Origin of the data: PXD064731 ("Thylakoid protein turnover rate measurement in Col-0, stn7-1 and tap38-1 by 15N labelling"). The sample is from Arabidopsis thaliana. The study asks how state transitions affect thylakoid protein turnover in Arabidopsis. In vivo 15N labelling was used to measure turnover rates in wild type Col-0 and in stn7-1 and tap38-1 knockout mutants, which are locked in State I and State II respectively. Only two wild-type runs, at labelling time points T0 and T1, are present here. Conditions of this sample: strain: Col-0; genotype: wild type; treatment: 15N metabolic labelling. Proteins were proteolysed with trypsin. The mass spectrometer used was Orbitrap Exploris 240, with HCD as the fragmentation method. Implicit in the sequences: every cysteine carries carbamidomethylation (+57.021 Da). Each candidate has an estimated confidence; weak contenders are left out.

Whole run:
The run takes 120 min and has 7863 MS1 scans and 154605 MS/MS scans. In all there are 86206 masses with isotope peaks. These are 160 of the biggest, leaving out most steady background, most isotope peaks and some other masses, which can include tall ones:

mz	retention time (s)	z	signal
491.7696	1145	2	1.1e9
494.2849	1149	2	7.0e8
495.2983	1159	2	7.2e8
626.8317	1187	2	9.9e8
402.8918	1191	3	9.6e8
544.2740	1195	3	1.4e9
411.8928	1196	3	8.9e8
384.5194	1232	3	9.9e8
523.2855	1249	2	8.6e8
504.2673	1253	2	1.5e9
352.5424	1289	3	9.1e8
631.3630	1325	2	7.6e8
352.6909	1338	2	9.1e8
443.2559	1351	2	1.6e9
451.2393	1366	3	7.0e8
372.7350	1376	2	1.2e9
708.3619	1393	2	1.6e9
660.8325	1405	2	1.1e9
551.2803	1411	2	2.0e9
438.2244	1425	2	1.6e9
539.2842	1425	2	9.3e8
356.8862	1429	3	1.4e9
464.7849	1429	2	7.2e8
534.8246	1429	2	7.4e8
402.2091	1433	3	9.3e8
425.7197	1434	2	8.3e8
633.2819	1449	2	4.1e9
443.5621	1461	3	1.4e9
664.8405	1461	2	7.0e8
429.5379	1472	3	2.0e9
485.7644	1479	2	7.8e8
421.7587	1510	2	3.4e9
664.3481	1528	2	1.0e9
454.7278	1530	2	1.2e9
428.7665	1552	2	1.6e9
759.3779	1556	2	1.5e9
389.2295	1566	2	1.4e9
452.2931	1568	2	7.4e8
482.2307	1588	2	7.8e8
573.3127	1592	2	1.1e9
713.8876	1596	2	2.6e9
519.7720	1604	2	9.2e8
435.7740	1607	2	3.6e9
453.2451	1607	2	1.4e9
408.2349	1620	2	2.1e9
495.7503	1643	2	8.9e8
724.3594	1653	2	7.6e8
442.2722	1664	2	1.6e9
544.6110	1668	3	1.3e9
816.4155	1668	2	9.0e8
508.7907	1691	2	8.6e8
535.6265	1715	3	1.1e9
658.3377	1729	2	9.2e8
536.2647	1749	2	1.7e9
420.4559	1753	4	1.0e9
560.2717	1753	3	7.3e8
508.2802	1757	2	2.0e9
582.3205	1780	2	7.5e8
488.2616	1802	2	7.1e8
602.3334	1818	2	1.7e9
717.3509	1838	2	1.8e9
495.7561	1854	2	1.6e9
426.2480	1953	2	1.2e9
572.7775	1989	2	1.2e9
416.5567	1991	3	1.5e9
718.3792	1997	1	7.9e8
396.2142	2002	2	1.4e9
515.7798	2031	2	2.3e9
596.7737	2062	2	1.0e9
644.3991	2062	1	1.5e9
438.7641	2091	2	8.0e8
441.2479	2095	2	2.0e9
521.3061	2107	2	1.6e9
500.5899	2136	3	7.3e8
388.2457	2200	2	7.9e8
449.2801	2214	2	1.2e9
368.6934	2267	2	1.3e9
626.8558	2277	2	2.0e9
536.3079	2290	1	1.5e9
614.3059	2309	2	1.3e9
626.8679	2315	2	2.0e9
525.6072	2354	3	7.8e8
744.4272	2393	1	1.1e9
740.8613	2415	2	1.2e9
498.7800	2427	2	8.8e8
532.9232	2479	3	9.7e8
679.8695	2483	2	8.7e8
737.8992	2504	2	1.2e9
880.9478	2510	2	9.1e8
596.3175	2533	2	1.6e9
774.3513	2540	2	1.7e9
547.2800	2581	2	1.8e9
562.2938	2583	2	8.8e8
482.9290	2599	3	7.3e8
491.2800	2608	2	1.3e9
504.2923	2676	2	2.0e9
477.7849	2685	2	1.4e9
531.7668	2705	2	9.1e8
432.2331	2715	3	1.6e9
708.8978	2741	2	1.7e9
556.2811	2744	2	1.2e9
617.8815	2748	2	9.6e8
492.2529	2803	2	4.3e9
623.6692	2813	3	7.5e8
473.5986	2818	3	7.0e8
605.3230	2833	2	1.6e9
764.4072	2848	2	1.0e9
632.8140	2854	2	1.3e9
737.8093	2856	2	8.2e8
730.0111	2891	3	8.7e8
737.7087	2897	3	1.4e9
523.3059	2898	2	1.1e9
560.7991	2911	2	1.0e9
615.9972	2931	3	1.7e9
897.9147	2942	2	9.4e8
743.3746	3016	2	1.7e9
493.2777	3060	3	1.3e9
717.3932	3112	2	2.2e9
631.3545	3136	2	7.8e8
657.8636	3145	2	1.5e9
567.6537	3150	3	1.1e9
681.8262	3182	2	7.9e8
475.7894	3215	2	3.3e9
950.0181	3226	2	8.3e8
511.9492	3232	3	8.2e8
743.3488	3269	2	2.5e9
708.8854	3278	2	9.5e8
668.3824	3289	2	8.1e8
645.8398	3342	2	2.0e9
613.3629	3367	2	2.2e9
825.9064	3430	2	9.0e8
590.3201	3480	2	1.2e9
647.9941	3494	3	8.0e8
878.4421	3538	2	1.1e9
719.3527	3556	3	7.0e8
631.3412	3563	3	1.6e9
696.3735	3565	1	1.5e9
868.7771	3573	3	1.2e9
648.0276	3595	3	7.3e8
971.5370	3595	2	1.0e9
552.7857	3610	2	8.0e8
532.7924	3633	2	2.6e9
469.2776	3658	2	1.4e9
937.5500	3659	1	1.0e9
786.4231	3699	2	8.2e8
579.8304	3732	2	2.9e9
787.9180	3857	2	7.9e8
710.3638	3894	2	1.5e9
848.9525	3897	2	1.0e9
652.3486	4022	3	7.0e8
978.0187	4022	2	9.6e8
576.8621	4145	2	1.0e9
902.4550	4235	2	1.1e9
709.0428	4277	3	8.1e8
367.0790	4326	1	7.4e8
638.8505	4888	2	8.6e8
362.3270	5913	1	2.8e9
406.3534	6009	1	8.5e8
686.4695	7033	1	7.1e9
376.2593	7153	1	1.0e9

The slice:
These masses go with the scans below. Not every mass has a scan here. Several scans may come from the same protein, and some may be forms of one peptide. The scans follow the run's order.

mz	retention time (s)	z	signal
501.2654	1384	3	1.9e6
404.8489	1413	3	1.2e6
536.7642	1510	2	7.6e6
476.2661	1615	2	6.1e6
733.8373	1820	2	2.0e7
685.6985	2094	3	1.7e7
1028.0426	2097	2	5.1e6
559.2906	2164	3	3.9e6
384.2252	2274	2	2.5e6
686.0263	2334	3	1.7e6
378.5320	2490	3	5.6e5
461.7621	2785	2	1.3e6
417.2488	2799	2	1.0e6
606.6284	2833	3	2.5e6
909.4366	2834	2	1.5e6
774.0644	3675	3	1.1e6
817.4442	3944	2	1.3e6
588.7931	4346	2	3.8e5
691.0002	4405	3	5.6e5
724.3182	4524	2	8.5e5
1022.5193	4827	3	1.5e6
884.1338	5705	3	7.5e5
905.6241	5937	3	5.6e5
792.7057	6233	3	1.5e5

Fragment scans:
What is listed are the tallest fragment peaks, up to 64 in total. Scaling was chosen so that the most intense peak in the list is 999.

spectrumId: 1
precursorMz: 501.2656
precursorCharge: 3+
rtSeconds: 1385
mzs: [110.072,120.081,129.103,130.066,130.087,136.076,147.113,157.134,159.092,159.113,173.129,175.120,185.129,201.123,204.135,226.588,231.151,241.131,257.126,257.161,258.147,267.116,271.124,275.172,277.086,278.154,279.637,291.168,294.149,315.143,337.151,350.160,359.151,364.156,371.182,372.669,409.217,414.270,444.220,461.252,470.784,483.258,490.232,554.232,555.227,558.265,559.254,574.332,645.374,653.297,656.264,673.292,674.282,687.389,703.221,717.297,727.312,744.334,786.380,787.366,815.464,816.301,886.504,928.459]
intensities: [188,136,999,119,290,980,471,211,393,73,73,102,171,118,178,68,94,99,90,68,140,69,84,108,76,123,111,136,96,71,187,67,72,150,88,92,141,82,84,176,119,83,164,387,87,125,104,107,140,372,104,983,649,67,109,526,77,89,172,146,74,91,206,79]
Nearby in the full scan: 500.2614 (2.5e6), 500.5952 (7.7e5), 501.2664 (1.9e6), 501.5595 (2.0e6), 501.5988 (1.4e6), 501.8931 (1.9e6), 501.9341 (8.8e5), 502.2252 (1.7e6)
Peptide candidates:
1. KYEHGEIAIWQK [very high]
From: Probable methyltransferase PMT2 (At1g26850, B9DFI7)
Fragment annotation:
mz,ion
129.10,y1-H2O
136.08,immonium Y
147.11,y1
159.09,immonium W
130.09,y1-NH3
110.07,immonium H
461.25,y3
364.16,b6-NH3 2+
258.15,y2-NH3
645.37,y5
558.27,b4
279.64,b4 2+
275.17,y2
574.33,y4
372.67,b6 2+
744.33,b6
271.12,b4-NH3 2+
444.22,y3-NH3
928.46,b8
727.31,b6-NH3
257.16,y2-H2O

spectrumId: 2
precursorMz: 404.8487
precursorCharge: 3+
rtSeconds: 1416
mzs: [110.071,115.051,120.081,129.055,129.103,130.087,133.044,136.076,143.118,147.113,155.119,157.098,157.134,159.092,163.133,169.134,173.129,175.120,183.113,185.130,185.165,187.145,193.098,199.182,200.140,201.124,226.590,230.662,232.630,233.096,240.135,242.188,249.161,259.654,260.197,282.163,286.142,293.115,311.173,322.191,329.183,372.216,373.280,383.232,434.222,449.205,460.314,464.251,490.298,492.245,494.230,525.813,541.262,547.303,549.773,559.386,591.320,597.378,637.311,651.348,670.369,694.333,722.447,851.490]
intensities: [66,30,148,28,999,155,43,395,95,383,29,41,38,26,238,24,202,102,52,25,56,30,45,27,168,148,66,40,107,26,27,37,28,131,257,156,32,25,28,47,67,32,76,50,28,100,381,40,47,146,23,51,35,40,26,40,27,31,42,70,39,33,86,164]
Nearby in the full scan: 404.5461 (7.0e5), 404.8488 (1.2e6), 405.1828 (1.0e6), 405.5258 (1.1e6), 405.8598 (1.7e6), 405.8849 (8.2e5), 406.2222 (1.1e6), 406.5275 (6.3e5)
Peptide candidates:
1. GGYCNFMHVK [low]
From: Splicing factor U2af small subunit B (U2AF35B, Q9FMY5) (or a close relative), if the peptide is right
Fragment annotation:
mz,ion
129.10,y1-H2O
136.08,immonium Y
147.11,y1
130.09,y1-NH3
120.08,immonium F
110.07,immonium H
133.04,immonium C(cam)
115.05,b2

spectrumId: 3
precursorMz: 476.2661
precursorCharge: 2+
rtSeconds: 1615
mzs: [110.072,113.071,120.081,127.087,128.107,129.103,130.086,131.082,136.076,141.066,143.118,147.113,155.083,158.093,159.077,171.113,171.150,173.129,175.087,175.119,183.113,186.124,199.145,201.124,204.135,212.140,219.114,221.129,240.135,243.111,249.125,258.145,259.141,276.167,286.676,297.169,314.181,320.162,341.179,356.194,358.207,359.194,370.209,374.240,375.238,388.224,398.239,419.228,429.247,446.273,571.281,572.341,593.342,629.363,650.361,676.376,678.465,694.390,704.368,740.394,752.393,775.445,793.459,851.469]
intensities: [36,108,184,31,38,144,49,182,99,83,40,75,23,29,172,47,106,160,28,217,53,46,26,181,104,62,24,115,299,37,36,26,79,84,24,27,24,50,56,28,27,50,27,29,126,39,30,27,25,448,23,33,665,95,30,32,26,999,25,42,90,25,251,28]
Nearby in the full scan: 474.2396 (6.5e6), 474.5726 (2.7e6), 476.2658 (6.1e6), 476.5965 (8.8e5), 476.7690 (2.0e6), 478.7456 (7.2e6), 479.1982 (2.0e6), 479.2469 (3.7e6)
Peptide candidates:
1. GTVTFAVTR [very high]
From: EP1-like glycoprotein 2 (At1g78830, Q9ZVA2) (or a close relative)
Fragment annotation:
mz,ion
694.39,y6
593.34,y5
446.27,y4
240.14,b3-H2O
793.46,y7
175.12,y1
120.08,immonium F
131.08,a2
201.12,TV internal
159.08,b2
173.13,TV-CO internal
375.24,y3
221.13,TF-CO internal
276.17,y2
141.07,b2-H2O
259.14,y2-NH3
341.18,b4-H2O
183.11,TV-H2O internal
359.19,b4
320.16,TFA internal
171.11,AV internal
143.12,AV-CO internal
388.22,y7-H2O 2+
249.13,TF internal
158.09,y1-NH3
358.21,y3-NH3
419.23,VTFA internal
258.15,b3
775.45,y7-H2O
429.25,y4-NH3
219.11,FA internal

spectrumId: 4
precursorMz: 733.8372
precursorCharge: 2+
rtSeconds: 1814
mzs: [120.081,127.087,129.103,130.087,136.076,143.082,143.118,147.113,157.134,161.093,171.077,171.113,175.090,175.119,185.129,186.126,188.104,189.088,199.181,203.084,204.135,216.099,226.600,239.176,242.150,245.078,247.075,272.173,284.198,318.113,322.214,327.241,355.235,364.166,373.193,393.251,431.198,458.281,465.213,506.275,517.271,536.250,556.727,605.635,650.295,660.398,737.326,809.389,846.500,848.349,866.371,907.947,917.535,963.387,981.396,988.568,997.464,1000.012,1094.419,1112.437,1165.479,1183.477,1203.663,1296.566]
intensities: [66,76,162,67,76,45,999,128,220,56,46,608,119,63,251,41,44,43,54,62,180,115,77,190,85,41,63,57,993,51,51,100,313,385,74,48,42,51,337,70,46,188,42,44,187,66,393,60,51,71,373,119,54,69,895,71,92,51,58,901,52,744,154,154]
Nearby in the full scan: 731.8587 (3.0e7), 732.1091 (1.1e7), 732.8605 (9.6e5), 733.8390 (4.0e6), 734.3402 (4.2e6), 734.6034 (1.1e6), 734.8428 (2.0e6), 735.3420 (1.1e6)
Peptide candidates:
1. GILAMDESNATCGK [very high]
From: Fructose-bisphosphate aldolase 2, chloroplastic (FBA2, Q944G9)
Fragment annotation:
mz,ion
143.12,a2
284.20,b3
1112.44,y10
981.40,y9
1183.48,y11
171.11,b2
737.33,y7
364.17,y3
866.37,y8
465.21,y4
355.24,b4
185.13,LA internal
157.13,LA-CO internal
536.25,y5
650.30,y6
204.14,y2
129.10,y1-H2O
1296.57,y12
147.11,y1
175.09,AM-CO internal
327.24,a4
963.39,y9-H2O
130.09,y1-NH3
247.08,MD internal
203.08,AM internal
1094.42,y10-H2O
318.11,AMD internal
556.73,y10 2+
431.20,LAMD internal
245.08,DE internal

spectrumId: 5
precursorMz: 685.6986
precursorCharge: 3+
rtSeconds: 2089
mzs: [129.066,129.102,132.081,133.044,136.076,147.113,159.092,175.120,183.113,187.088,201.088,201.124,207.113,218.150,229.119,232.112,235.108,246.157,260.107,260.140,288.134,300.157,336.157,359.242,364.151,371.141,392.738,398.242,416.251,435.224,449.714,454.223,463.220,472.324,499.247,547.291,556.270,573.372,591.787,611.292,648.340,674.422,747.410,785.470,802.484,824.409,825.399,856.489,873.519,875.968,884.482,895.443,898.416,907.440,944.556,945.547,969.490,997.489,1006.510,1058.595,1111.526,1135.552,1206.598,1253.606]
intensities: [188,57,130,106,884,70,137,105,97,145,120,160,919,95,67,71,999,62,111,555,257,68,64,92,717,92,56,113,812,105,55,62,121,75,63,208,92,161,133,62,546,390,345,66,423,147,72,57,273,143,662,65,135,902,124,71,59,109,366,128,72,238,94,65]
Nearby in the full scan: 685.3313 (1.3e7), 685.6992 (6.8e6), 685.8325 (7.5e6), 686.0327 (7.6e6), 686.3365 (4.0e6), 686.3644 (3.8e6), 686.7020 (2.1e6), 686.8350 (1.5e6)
Peptide candidates:
1. TWGGRPENVNAAQTTLLAR [very high]
From: Fructose-bisphosphate aldolase 2, chloroplastic (FBA2, Q944G9)
Fragment annotation:
mz,ion
884.48,y17 2+
260.14,a2
802.48,y7
674.42,y6
873.52,y8
288.13,b2
573.37,y5
875.97,y17-NH3 2+
159.09,immonium W
898.42,b8
591.79,b11 2+
1058.60,y10
944.56,y9
997.49,b9
175.12,y1
359.24,y3
556.27,b10 2+
472.32,y4
1111.53,b10
1253.61,b12
499.25,b9 2+
246.16,y2
969.49,a9
856.49,y8-NH3
392.74,y7-H2O 2+
449.71,b8 2+
Likely co-fragmented peptide: YAQVCVTMPTAK, 2+, precursor 684.83. Ions: y1 147.11, y2 218.15, b2 235.11, y4 416.25, y5 547.29, y6 648.34, y7 747.41, y8 907.44, y9 1006.51

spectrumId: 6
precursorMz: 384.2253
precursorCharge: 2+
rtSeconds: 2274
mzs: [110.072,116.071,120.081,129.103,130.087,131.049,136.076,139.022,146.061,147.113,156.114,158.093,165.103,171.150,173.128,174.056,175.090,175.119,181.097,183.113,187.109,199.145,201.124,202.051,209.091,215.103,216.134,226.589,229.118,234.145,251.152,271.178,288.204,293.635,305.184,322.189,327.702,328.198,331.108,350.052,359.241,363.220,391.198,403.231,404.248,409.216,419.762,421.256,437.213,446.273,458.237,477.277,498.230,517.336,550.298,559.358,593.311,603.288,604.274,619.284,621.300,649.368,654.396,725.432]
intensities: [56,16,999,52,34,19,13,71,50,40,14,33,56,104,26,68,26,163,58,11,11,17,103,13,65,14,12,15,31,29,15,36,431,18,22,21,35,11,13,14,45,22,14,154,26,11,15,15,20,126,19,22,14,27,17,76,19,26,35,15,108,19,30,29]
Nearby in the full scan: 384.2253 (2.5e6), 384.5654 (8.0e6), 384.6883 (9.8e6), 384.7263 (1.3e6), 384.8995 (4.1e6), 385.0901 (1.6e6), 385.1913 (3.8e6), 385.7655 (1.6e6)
Peptide candidates:
1. (pyro)-QPLSAIR [very high]
From: YlmG homolog protein 1-1, chloroplastic (YLMG1-1, Q9SRS3) (or a close relative)
Fragment annotation:
mz,ion
288.20,y2
175.12,y1
446.27,y4
559.36,y5
209.09,b2
181.10,a2
359.24,y3
271.18,y2-NH3
158.09,y1-NH3
391.20,b4-H2O
Likely co-fragmented peptide: VVDLAHLVASK, 3+, precursor 384.57. Ions: y1 147.11, b2 199.15, y2 234.15, y3 305.18, y4 404.25, y5 517.34, y6 654.40, y7 725.43

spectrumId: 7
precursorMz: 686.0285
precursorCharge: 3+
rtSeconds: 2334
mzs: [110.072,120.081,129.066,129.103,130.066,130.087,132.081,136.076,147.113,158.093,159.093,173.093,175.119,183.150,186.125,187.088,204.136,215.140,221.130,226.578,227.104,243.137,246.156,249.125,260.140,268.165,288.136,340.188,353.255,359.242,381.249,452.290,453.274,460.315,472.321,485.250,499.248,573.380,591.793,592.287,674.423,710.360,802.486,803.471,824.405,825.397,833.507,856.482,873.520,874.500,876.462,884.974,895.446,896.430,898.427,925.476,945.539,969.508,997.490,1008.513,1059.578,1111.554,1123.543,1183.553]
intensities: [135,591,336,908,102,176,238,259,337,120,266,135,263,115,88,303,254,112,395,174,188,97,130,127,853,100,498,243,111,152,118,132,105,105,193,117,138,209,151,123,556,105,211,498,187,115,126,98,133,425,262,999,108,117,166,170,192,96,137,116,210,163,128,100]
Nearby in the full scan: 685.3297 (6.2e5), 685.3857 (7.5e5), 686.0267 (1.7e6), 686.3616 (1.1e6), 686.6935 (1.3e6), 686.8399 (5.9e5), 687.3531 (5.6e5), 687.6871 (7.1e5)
Against scan 5, the neutral mass is about 0.99 Da heavier. Shared peaks include scan 5's b9 2+, b11 2+, y1, y2, y3, y4, y5 and y6. Moved by the same mass, divided by the ion's charge: that scan's y7 to 803.47, y8 to 874.50, y9 to 945.54, y10 to 1059.58, y17 2+ to 884.97.
Peptide candidates:
1. TWGGRPENVNAAQ(deam)TTLLAR [high]
2. TWGGRPENVN(deam)AAQTTLLAR [very low]
From: Fructose-bisphosphate aldolase 2, chloroplastic (FBA2, Q944G9)
Fragment annotation for the leading candidate:
mz,ion
884.97,y17 2+
260.14,a2
674.42,y6
288.14,b2
803.47,y7
874.50,y8
159.09,immonium W
175.12,y1
876.46,y17-NH3 2+
1059.58,y10
573.38,y5
472.32,y4
945.54,y9
227.10,PE internal
898.43,b8
359.24,y3
591.79,b11 2+
499.25,b9 2+
997.49,b9
246.16,y2
158.09,y1-NH3
215.14,TL internal
856.48,y8-H2O
969.51,y18-NH3 2+

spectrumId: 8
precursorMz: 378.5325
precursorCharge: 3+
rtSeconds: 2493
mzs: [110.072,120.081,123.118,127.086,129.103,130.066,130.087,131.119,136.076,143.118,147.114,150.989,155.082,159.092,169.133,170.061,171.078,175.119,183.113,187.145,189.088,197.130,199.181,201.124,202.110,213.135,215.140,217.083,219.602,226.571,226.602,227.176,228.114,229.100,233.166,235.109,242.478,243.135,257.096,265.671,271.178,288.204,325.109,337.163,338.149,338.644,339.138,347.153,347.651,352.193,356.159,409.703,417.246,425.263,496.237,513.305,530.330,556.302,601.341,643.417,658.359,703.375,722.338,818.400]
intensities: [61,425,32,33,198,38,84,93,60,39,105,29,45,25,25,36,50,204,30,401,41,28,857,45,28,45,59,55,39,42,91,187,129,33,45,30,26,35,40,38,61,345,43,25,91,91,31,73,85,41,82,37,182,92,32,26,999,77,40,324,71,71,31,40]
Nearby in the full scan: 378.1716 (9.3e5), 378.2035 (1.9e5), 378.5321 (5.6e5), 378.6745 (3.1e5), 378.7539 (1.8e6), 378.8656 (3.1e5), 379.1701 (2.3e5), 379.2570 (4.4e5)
Peptide candidates:
1. TLTDFMHIR [very high]
From: Protein REDUCED CHLOROPLAST COVERAGE 3 (REC3, F4HZK4)
Fragment annotation:
mz,ion
120.08,immonium F
187.15,a2
288.20,y2
175.12,y1
425.26,y3
556.30,y4
703.38,y5
271.18,y2-NH3
110.07,immonium H
215.14,b2
213.14,y3 2+
352.19,y5 2+
818.40,y6
409.70,y6 2+
197.13,b2-H2O

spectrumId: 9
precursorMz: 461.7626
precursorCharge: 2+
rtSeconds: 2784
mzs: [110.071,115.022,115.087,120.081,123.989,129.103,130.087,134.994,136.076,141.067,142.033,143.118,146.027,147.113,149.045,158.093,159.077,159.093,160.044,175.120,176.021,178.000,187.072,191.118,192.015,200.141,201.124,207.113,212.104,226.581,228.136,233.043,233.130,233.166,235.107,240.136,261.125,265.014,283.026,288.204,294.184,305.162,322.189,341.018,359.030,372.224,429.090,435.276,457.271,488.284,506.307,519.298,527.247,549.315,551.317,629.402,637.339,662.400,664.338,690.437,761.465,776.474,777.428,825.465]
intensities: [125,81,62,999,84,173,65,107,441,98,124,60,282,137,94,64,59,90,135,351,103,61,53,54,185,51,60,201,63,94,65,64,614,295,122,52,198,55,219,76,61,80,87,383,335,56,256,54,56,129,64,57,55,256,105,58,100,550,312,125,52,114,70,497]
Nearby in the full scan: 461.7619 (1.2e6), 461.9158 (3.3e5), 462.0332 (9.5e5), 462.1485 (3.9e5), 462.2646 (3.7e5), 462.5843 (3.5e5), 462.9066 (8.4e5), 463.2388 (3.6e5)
Peptide candidates:
1. PYLNLFR [high]
From: YlmG homolog protein 1-1, chloroplastic (YLMG1-1, Q9SRS3) (or a close relative)
Fragment annotation:
mz,ion
120.08,immonium F
233.13,a2
662.40,y5
825.47,y6
136.08,immonium Y
175.12,y1
549.32,y4
261.13,b2
322.19,y2
305.16,y2-NH3
228.14,LN internal
158.09,y1-NH3
435.28,y3
200.14,LN-CO internal

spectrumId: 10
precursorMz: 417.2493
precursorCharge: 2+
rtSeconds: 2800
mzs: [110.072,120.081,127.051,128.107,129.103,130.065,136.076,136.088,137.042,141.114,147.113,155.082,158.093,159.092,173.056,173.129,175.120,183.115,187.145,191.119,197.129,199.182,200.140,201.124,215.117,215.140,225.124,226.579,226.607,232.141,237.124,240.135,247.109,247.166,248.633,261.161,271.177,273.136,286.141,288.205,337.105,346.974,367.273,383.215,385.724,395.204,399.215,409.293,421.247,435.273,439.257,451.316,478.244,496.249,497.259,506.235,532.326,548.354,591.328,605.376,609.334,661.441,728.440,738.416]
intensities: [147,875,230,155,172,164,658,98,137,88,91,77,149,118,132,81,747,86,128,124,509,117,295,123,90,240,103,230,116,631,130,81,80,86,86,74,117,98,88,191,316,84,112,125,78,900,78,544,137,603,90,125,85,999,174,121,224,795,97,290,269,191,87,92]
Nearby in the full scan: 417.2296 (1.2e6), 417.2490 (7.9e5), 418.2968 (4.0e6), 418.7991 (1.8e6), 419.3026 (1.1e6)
Peptide candidates:
1. GDILFLR [low]
2. GDLLFLR [low]
From: F-box/LRR-repeat protein At5g38396 (At5g38396, Q3E8L4)
Fragment annotation for the leading candidate:
mz,ion
120.08,immonium F
548.35,y4
175.12,y1
435.27,y3
288.21,y2
661.44,y5
158.09,y1-NH3
173.06,b2
271.18,y2-NH3
286.14,b3

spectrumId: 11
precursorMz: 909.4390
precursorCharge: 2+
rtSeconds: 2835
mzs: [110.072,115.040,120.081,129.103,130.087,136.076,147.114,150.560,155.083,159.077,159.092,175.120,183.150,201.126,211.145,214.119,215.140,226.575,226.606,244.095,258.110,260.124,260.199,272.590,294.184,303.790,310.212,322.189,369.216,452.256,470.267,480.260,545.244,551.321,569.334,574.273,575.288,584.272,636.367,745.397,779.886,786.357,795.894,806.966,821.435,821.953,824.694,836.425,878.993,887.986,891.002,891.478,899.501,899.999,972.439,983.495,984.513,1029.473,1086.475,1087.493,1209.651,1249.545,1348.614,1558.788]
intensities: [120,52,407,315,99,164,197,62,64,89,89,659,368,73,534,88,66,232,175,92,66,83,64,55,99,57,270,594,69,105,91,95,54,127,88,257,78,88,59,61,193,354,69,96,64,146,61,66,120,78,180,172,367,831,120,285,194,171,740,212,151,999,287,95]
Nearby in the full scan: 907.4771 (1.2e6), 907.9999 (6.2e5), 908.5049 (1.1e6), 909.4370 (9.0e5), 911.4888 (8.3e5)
Peptide candidates:
1. TGTPLVYGGWPDHDFR [very high]
From: EP1-like glycoprotein 2 (At1g78830, Q9ZVA2)
Fragment annotation:
mz,ion
1249.55,y10
1086.48,y9
175.12,y1
322.19,y2
211.15,PL internal
120.08,immonium F
183.15,PL-CO internal
786.36,y6
1348.61,y11
310.21,PLV internal
574.27,y4
779.89,y13 2+
1029.47,y8
136.08,immonium Y
551.32,b6-H2O
110.07,immonium H
972.44,y7
452.26,b5-H2O
470.27,b5
159.09,immonium W
159.08,b2
569.33,b6
260.12,b3
369.22,GTPL internal

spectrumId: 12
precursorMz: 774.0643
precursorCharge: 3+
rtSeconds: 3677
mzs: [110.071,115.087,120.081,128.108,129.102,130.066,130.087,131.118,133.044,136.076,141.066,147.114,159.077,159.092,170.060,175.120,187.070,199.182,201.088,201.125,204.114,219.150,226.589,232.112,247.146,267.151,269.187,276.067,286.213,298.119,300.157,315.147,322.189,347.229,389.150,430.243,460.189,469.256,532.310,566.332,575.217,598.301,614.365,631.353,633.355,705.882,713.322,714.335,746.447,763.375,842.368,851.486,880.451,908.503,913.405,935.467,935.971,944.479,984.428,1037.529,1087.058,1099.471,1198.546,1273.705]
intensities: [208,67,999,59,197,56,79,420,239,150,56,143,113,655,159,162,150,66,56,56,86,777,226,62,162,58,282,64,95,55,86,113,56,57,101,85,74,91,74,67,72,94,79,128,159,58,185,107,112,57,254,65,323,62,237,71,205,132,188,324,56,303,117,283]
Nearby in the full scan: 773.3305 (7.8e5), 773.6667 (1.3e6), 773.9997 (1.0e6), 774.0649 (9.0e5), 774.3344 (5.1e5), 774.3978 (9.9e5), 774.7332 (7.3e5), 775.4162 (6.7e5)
Peptide candidates:
1. FVWQSFDHPTDTLLTGQSLK [very high]
From: EP1-like glycoprotein 2 (At1g78830, Q9ZVA2)
Fragment annotation:
mz,ion
120.08,immonium F
219.15,a2
159.09,immonium W
1037.53,y18 2+
880.45,y16 2+
1273.71,y12
110.07,immonium H
935.97,y17-NH3 2+
129.10,y1-H2O
247.15,b2
633.36,y6
147.11,y1
944.48,y17 2+
315.15,WQ internal
159.08,TG internal
746.45,y7
130.09,y1-NH3
532.31,y5
935.47,y17-H2O 2+
705.88,y13 2+
347.23,y3
1087.06,y19 2+
141.07,TG-H2O internal
201.13,SL internal

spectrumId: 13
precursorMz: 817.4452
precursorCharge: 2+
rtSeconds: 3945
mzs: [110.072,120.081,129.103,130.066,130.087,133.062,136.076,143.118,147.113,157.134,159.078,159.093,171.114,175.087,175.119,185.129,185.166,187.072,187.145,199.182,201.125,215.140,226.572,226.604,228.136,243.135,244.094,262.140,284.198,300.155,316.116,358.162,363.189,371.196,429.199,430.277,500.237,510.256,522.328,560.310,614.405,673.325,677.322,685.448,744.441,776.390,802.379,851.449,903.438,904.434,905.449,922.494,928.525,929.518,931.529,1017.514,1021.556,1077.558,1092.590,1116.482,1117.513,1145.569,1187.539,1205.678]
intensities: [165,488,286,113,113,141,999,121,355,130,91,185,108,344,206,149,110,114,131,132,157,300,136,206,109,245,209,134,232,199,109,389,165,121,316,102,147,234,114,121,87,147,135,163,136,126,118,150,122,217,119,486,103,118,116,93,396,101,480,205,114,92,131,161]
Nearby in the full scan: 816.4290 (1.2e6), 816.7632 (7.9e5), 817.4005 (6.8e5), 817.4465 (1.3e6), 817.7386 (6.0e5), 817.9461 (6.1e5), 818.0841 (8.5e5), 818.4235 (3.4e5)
Peptide candidates:
1. LEDALAVAEAEYLVK [very high]
From: protein SLOW GREEN 1, chloroplastic (SG1, Q9LS48)
Fragment annotation:
mz,ion
136.08,immonium Y
922.49,y8
1092.59,y10
1021.56,y9
358.16,b3
147.11,y1
429.20,b4
215.14,a2
129.10,y1-H2O
243.14,b2
284.20,LAV internal
300.16,DAL internal
1205.68,y11
851.45,y7
371.20,DALA internal
905.45,y8-NH3
522.33,y4
130.09,y1-NH3
316.12,EDA internal

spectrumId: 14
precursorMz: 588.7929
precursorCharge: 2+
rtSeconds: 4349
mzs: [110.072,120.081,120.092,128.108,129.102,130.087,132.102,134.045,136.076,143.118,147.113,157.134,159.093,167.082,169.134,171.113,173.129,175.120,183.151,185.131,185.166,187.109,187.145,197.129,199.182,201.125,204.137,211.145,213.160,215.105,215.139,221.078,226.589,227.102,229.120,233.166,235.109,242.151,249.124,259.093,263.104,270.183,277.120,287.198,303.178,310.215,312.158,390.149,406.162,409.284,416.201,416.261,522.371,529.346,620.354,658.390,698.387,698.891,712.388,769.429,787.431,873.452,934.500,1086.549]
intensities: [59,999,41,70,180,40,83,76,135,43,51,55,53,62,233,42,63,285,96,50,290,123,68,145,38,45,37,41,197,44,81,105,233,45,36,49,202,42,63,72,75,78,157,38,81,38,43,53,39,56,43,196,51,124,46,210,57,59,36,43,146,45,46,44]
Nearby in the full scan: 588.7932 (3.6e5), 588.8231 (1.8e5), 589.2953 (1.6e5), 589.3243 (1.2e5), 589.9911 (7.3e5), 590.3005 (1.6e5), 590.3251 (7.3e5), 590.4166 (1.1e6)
Peptide candidates:
1. (pyro)-QMFEEILQR [very high]
From: protein SLOW GREEN 1, chloroplastic (SG1, Q9LS48)
Fragment annotation:
mz,ion
120.08,immonium F
175.12,y1
658.39,y5
416.26,y3
787.43,y6
529.35,y4
303.18,y2
390.15,b3
934.50,y7
406.16,FEE internal

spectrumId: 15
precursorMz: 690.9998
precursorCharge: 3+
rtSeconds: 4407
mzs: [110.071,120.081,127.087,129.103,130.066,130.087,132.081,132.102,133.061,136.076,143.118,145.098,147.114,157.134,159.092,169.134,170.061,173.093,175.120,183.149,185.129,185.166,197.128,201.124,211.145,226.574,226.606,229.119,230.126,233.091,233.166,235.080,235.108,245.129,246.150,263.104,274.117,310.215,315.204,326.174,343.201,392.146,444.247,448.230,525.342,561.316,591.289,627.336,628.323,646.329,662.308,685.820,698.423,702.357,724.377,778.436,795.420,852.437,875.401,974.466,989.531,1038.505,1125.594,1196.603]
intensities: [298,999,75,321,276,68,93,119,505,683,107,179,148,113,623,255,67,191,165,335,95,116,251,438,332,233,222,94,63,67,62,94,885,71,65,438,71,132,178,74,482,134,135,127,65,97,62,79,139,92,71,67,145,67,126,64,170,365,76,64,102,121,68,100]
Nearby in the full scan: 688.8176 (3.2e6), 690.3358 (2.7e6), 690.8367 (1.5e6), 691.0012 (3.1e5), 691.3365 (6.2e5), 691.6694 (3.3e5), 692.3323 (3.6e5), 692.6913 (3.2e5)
Peptide candidates:
1. TALDTGCGVASWGAYLWSR [very high]
From: Probable methyltransferase PMT2 (At1g26850, B9DFI7)
Fragment annotation:
mz,ion
136.08,immonium Y
159.09,immonium W
852.44,y7
173.09,b2
145.10,a2
795.42,y6
175.12,y1
448.23,y3
724.38,y5
1038.51,y8
1196.60,y10
561.32,y4
875.40,b9
245.13,y2-NH3

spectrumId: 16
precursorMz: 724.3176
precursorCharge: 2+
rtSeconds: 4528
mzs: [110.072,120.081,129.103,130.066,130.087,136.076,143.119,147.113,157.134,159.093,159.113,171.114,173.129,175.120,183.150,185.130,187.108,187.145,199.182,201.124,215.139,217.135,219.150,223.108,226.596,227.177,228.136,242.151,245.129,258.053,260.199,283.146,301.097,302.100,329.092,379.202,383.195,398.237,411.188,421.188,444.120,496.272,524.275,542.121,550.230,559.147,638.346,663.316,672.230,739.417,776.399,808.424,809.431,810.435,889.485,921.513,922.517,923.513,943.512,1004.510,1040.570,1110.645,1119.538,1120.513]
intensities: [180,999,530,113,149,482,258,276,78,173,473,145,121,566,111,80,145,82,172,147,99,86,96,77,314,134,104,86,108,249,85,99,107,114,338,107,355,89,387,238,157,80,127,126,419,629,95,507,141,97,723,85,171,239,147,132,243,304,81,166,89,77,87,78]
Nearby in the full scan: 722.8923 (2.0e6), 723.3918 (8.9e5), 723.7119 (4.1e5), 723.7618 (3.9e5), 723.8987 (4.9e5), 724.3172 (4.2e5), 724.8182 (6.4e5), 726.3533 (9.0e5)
Peptide candidates:
1. CN(-nh3)ADDILLEMDR [moderate]
From: Probable methyltransferase PMT2 (At1g26850, B9DFI7), if the peptide is right
Fragment annotation:
mz,ion
776.40,y6
559.15,b5
175.12,y1
663.32,y5
550.23,y4
329.09,b3
258.05,b2
421.19,y3
1004.51,y8
444.12,b4
889.49,y7
672.23,b6
542.12,b5-NH3
302.10,ADD internal
301.10,a3
1119.54,y9

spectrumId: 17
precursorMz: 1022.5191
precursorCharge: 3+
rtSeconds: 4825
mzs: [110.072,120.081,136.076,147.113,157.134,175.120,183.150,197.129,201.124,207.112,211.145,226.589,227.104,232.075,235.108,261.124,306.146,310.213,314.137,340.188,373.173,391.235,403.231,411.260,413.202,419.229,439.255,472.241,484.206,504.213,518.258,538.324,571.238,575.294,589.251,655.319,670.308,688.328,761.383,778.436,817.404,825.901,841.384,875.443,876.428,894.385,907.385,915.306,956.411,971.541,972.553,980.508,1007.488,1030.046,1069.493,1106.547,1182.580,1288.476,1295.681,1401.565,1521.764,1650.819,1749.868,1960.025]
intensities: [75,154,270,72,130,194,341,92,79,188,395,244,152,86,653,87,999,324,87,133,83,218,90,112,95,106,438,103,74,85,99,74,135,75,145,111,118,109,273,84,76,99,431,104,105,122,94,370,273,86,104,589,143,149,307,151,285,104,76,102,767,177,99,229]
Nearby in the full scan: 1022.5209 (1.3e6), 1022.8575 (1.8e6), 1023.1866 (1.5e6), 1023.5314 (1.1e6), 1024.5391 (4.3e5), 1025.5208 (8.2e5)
Peptide candidates:
1. YAAISQ(deam)DSGLVPIVEPEILLDGEHDIDR [high]
From: Fructose-bisphosphate aldolase 2, chloroplastic (FBA2, Q944G9)
Fragment annotation:
mz,ion
306.15,b3
1521.76,y13
235.11,b2
980.51,y17 2+
439.26,PIVE internal
841.38,y7
211.15,PI internal
183.15,PI-CO internal
310.21,LVP internal
1069.49,y9
1182.58,y10
761.38,y13 2+
956.41,y8
136.08,immonium Y
1960.03,y17
391.24,a4
175.12,y1
207.11,a2
1650.82,y14
227.10,EP internal
1106.55,b11
1030.05,y18 2+
1007.49,b10
340.19,PEI internal
894.39,b9
655.32,y5
419.23,b4
875.44,y15 2+
1749.87,y15
825.90,y14 2+
518.26,y4
197.13,VP internal
403.23,y3
373.17,DSGL internal
201.12,IS internal
817.40,y14-NH3 2+
1295.68,y11
110.07,immonium H

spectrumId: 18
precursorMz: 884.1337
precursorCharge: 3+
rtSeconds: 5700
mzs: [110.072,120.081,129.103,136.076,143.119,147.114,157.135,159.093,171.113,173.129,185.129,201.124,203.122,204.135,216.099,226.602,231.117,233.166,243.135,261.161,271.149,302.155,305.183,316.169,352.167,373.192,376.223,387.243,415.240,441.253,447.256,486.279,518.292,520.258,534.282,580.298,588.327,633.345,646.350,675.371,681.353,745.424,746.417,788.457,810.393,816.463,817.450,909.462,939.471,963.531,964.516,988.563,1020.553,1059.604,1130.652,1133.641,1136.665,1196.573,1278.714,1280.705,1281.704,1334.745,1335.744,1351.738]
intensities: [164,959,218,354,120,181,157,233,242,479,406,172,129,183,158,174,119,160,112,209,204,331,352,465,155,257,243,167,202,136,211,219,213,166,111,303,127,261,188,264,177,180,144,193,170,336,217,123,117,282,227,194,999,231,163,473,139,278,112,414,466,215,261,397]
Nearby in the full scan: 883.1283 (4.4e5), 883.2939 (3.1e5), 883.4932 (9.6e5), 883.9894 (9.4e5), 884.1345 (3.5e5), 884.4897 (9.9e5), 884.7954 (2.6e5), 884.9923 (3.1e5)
Peptide candidates:
1. SLQGTVLEIAIESISEAVETPGHNR [high]
From: Exocyst complex component SEC5A (SEC5A, Q8S3U9)
Fragment annotation:
mz,ion
173.13,a2
580.30,y5
1196.57,y11
681.35,y6
201.12,b2
810.39,y7
110.07,immonium H
909.46,y8
Likely co-fragmented peptide: LAMVAFLGFAVQAAATGK, 2+, precursor 883.48. Ions: y1 147.11, b2 185.13, y2 204.14, y3 305.18, b3 316.17, y4 376.22, b4 415.24, b5 486.28, b6 633.35, y8 745.42, y9 816.46, y10 963.53, y11 1020.55, y12 1133.64, y13 1280.71

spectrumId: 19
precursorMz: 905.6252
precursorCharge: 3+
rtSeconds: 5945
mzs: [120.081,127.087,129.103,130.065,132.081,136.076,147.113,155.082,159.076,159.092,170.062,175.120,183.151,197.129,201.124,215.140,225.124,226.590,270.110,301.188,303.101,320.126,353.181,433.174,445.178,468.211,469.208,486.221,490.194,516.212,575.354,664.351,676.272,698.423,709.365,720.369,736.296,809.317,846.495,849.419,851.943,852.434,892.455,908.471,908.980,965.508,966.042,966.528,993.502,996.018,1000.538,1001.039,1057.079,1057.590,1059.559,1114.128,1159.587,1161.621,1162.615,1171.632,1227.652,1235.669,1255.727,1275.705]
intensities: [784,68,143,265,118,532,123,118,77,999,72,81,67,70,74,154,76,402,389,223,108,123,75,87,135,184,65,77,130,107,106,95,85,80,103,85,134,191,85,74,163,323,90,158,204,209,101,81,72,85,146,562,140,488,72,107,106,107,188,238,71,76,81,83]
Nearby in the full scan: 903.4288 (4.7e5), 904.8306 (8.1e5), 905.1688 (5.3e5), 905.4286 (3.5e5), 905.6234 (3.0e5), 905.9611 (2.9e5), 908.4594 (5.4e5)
Peptide candidates: none found

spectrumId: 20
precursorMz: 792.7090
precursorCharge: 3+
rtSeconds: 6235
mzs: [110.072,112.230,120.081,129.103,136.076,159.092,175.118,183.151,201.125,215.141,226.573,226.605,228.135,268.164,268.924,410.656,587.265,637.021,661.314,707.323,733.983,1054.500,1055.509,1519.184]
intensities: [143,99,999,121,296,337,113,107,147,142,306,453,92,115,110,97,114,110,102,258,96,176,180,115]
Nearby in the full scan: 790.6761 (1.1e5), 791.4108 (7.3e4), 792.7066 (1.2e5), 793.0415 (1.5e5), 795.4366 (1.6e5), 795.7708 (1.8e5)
Peptide candidates: unknown

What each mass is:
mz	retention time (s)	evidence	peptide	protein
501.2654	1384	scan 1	KYEHGEIAIWQK	At1g26850
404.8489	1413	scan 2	GGYCNFMHVK (uncertain)	U2AF35B (or a close relative), if the peptide is right
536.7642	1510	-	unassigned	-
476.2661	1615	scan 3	GTVTFAVTR	At1g78830 (or a close relative)
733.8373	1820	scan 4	GILAMDESNATCGK	FBA2
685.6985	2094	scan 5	TWGGRPENVNAAQTTLLAR	FBA2
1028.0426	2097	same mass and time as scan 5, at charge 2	TWGGRPENVNAAQTTLLAR	FBA2
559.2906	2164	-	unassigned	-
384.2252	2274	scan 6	(pyro)-QPLSAIR	YLMG1-1 (or a close relative)
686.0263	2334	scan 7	TWGGRPENVNAAQ(deam)TTLLAR (site uncertain)	FBA2
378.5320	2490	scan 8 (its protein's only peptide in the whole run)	TLTDFMHIR	REC3 (rests on one peptide)
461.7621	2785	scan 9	PYLNLFR	YLMG1-1 (or a close relative)
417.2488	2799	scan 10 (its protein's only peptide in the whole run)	GDILFLR (I or L uncertain)	At5g38396 (rests on one peptide)
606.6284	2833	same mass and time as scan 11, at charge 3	TGTPLVYGGWPDHDFR	At1g78830
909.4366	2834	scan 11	TGTPLVYGGWPDHDFR	At1g78830
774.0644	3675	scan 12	FVWQSFDHPTDTLLTGQSLK	At1g78830
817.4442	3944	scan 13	LEDALAVAEAEYLVK	SG1
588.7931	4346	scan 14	(pyro)-QMFEEILQR	SG1
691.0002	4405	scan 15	TALDTGCGVASWGAYLWSR	At1g26850
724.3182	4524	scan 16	CN(-nh3)ADDILLEMDR (uncertain)	At1g26850, if the peptide is right
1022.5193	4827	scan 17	YAAISQ(deam)DSGLVPIVEPEILLDGEHDIDR	FBA2
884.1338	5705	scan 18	SLQGTVLEIAIESISEAVETPGHNR	SEC5A
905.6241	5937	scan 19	unassigned	-
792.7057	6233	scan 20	unassigned	-

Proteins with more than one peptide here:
- Scans 1 and 15: 2 peptides of Probable methyltransferase PMT2 (At1g26850, B9DFI7). These scans cover residues 210-228 and 347-358 of its 616 residues. Scan 16 may belong here too.
- Scans 3, 11 and 12: 3 peptides of EP1-like glycoprotein 2 (At1g78830, Q9ZVA2). These scans cover residues 157-176 and 213-237 of its 455 residues. 1 of the peptides could also come from a close relative.
- Scans 4, 5, 7 and 17: 3 peptides of Fructose-bisphosphate aldolase 2, chloroplastic (FBA2, Q944G9). These scans cover residues 68-81, 211-238 and 348-366 of its 398 residues.
- Scans 6 and 9: 2 peptides of YlmG homolog protein 1-1, chloroplastic (YLMG1-1, Q9SRS3). These scans cover residues 182-188 and 193-199 of its 232 residues. Each could also come from a close relative.
- Scans 13 and 14: 2 peptides of protein SLOW GREEN 1, chloroplastic (SG1, Q9LS48). These scans cover residues 173-181 and 209-223 of its 316 residues.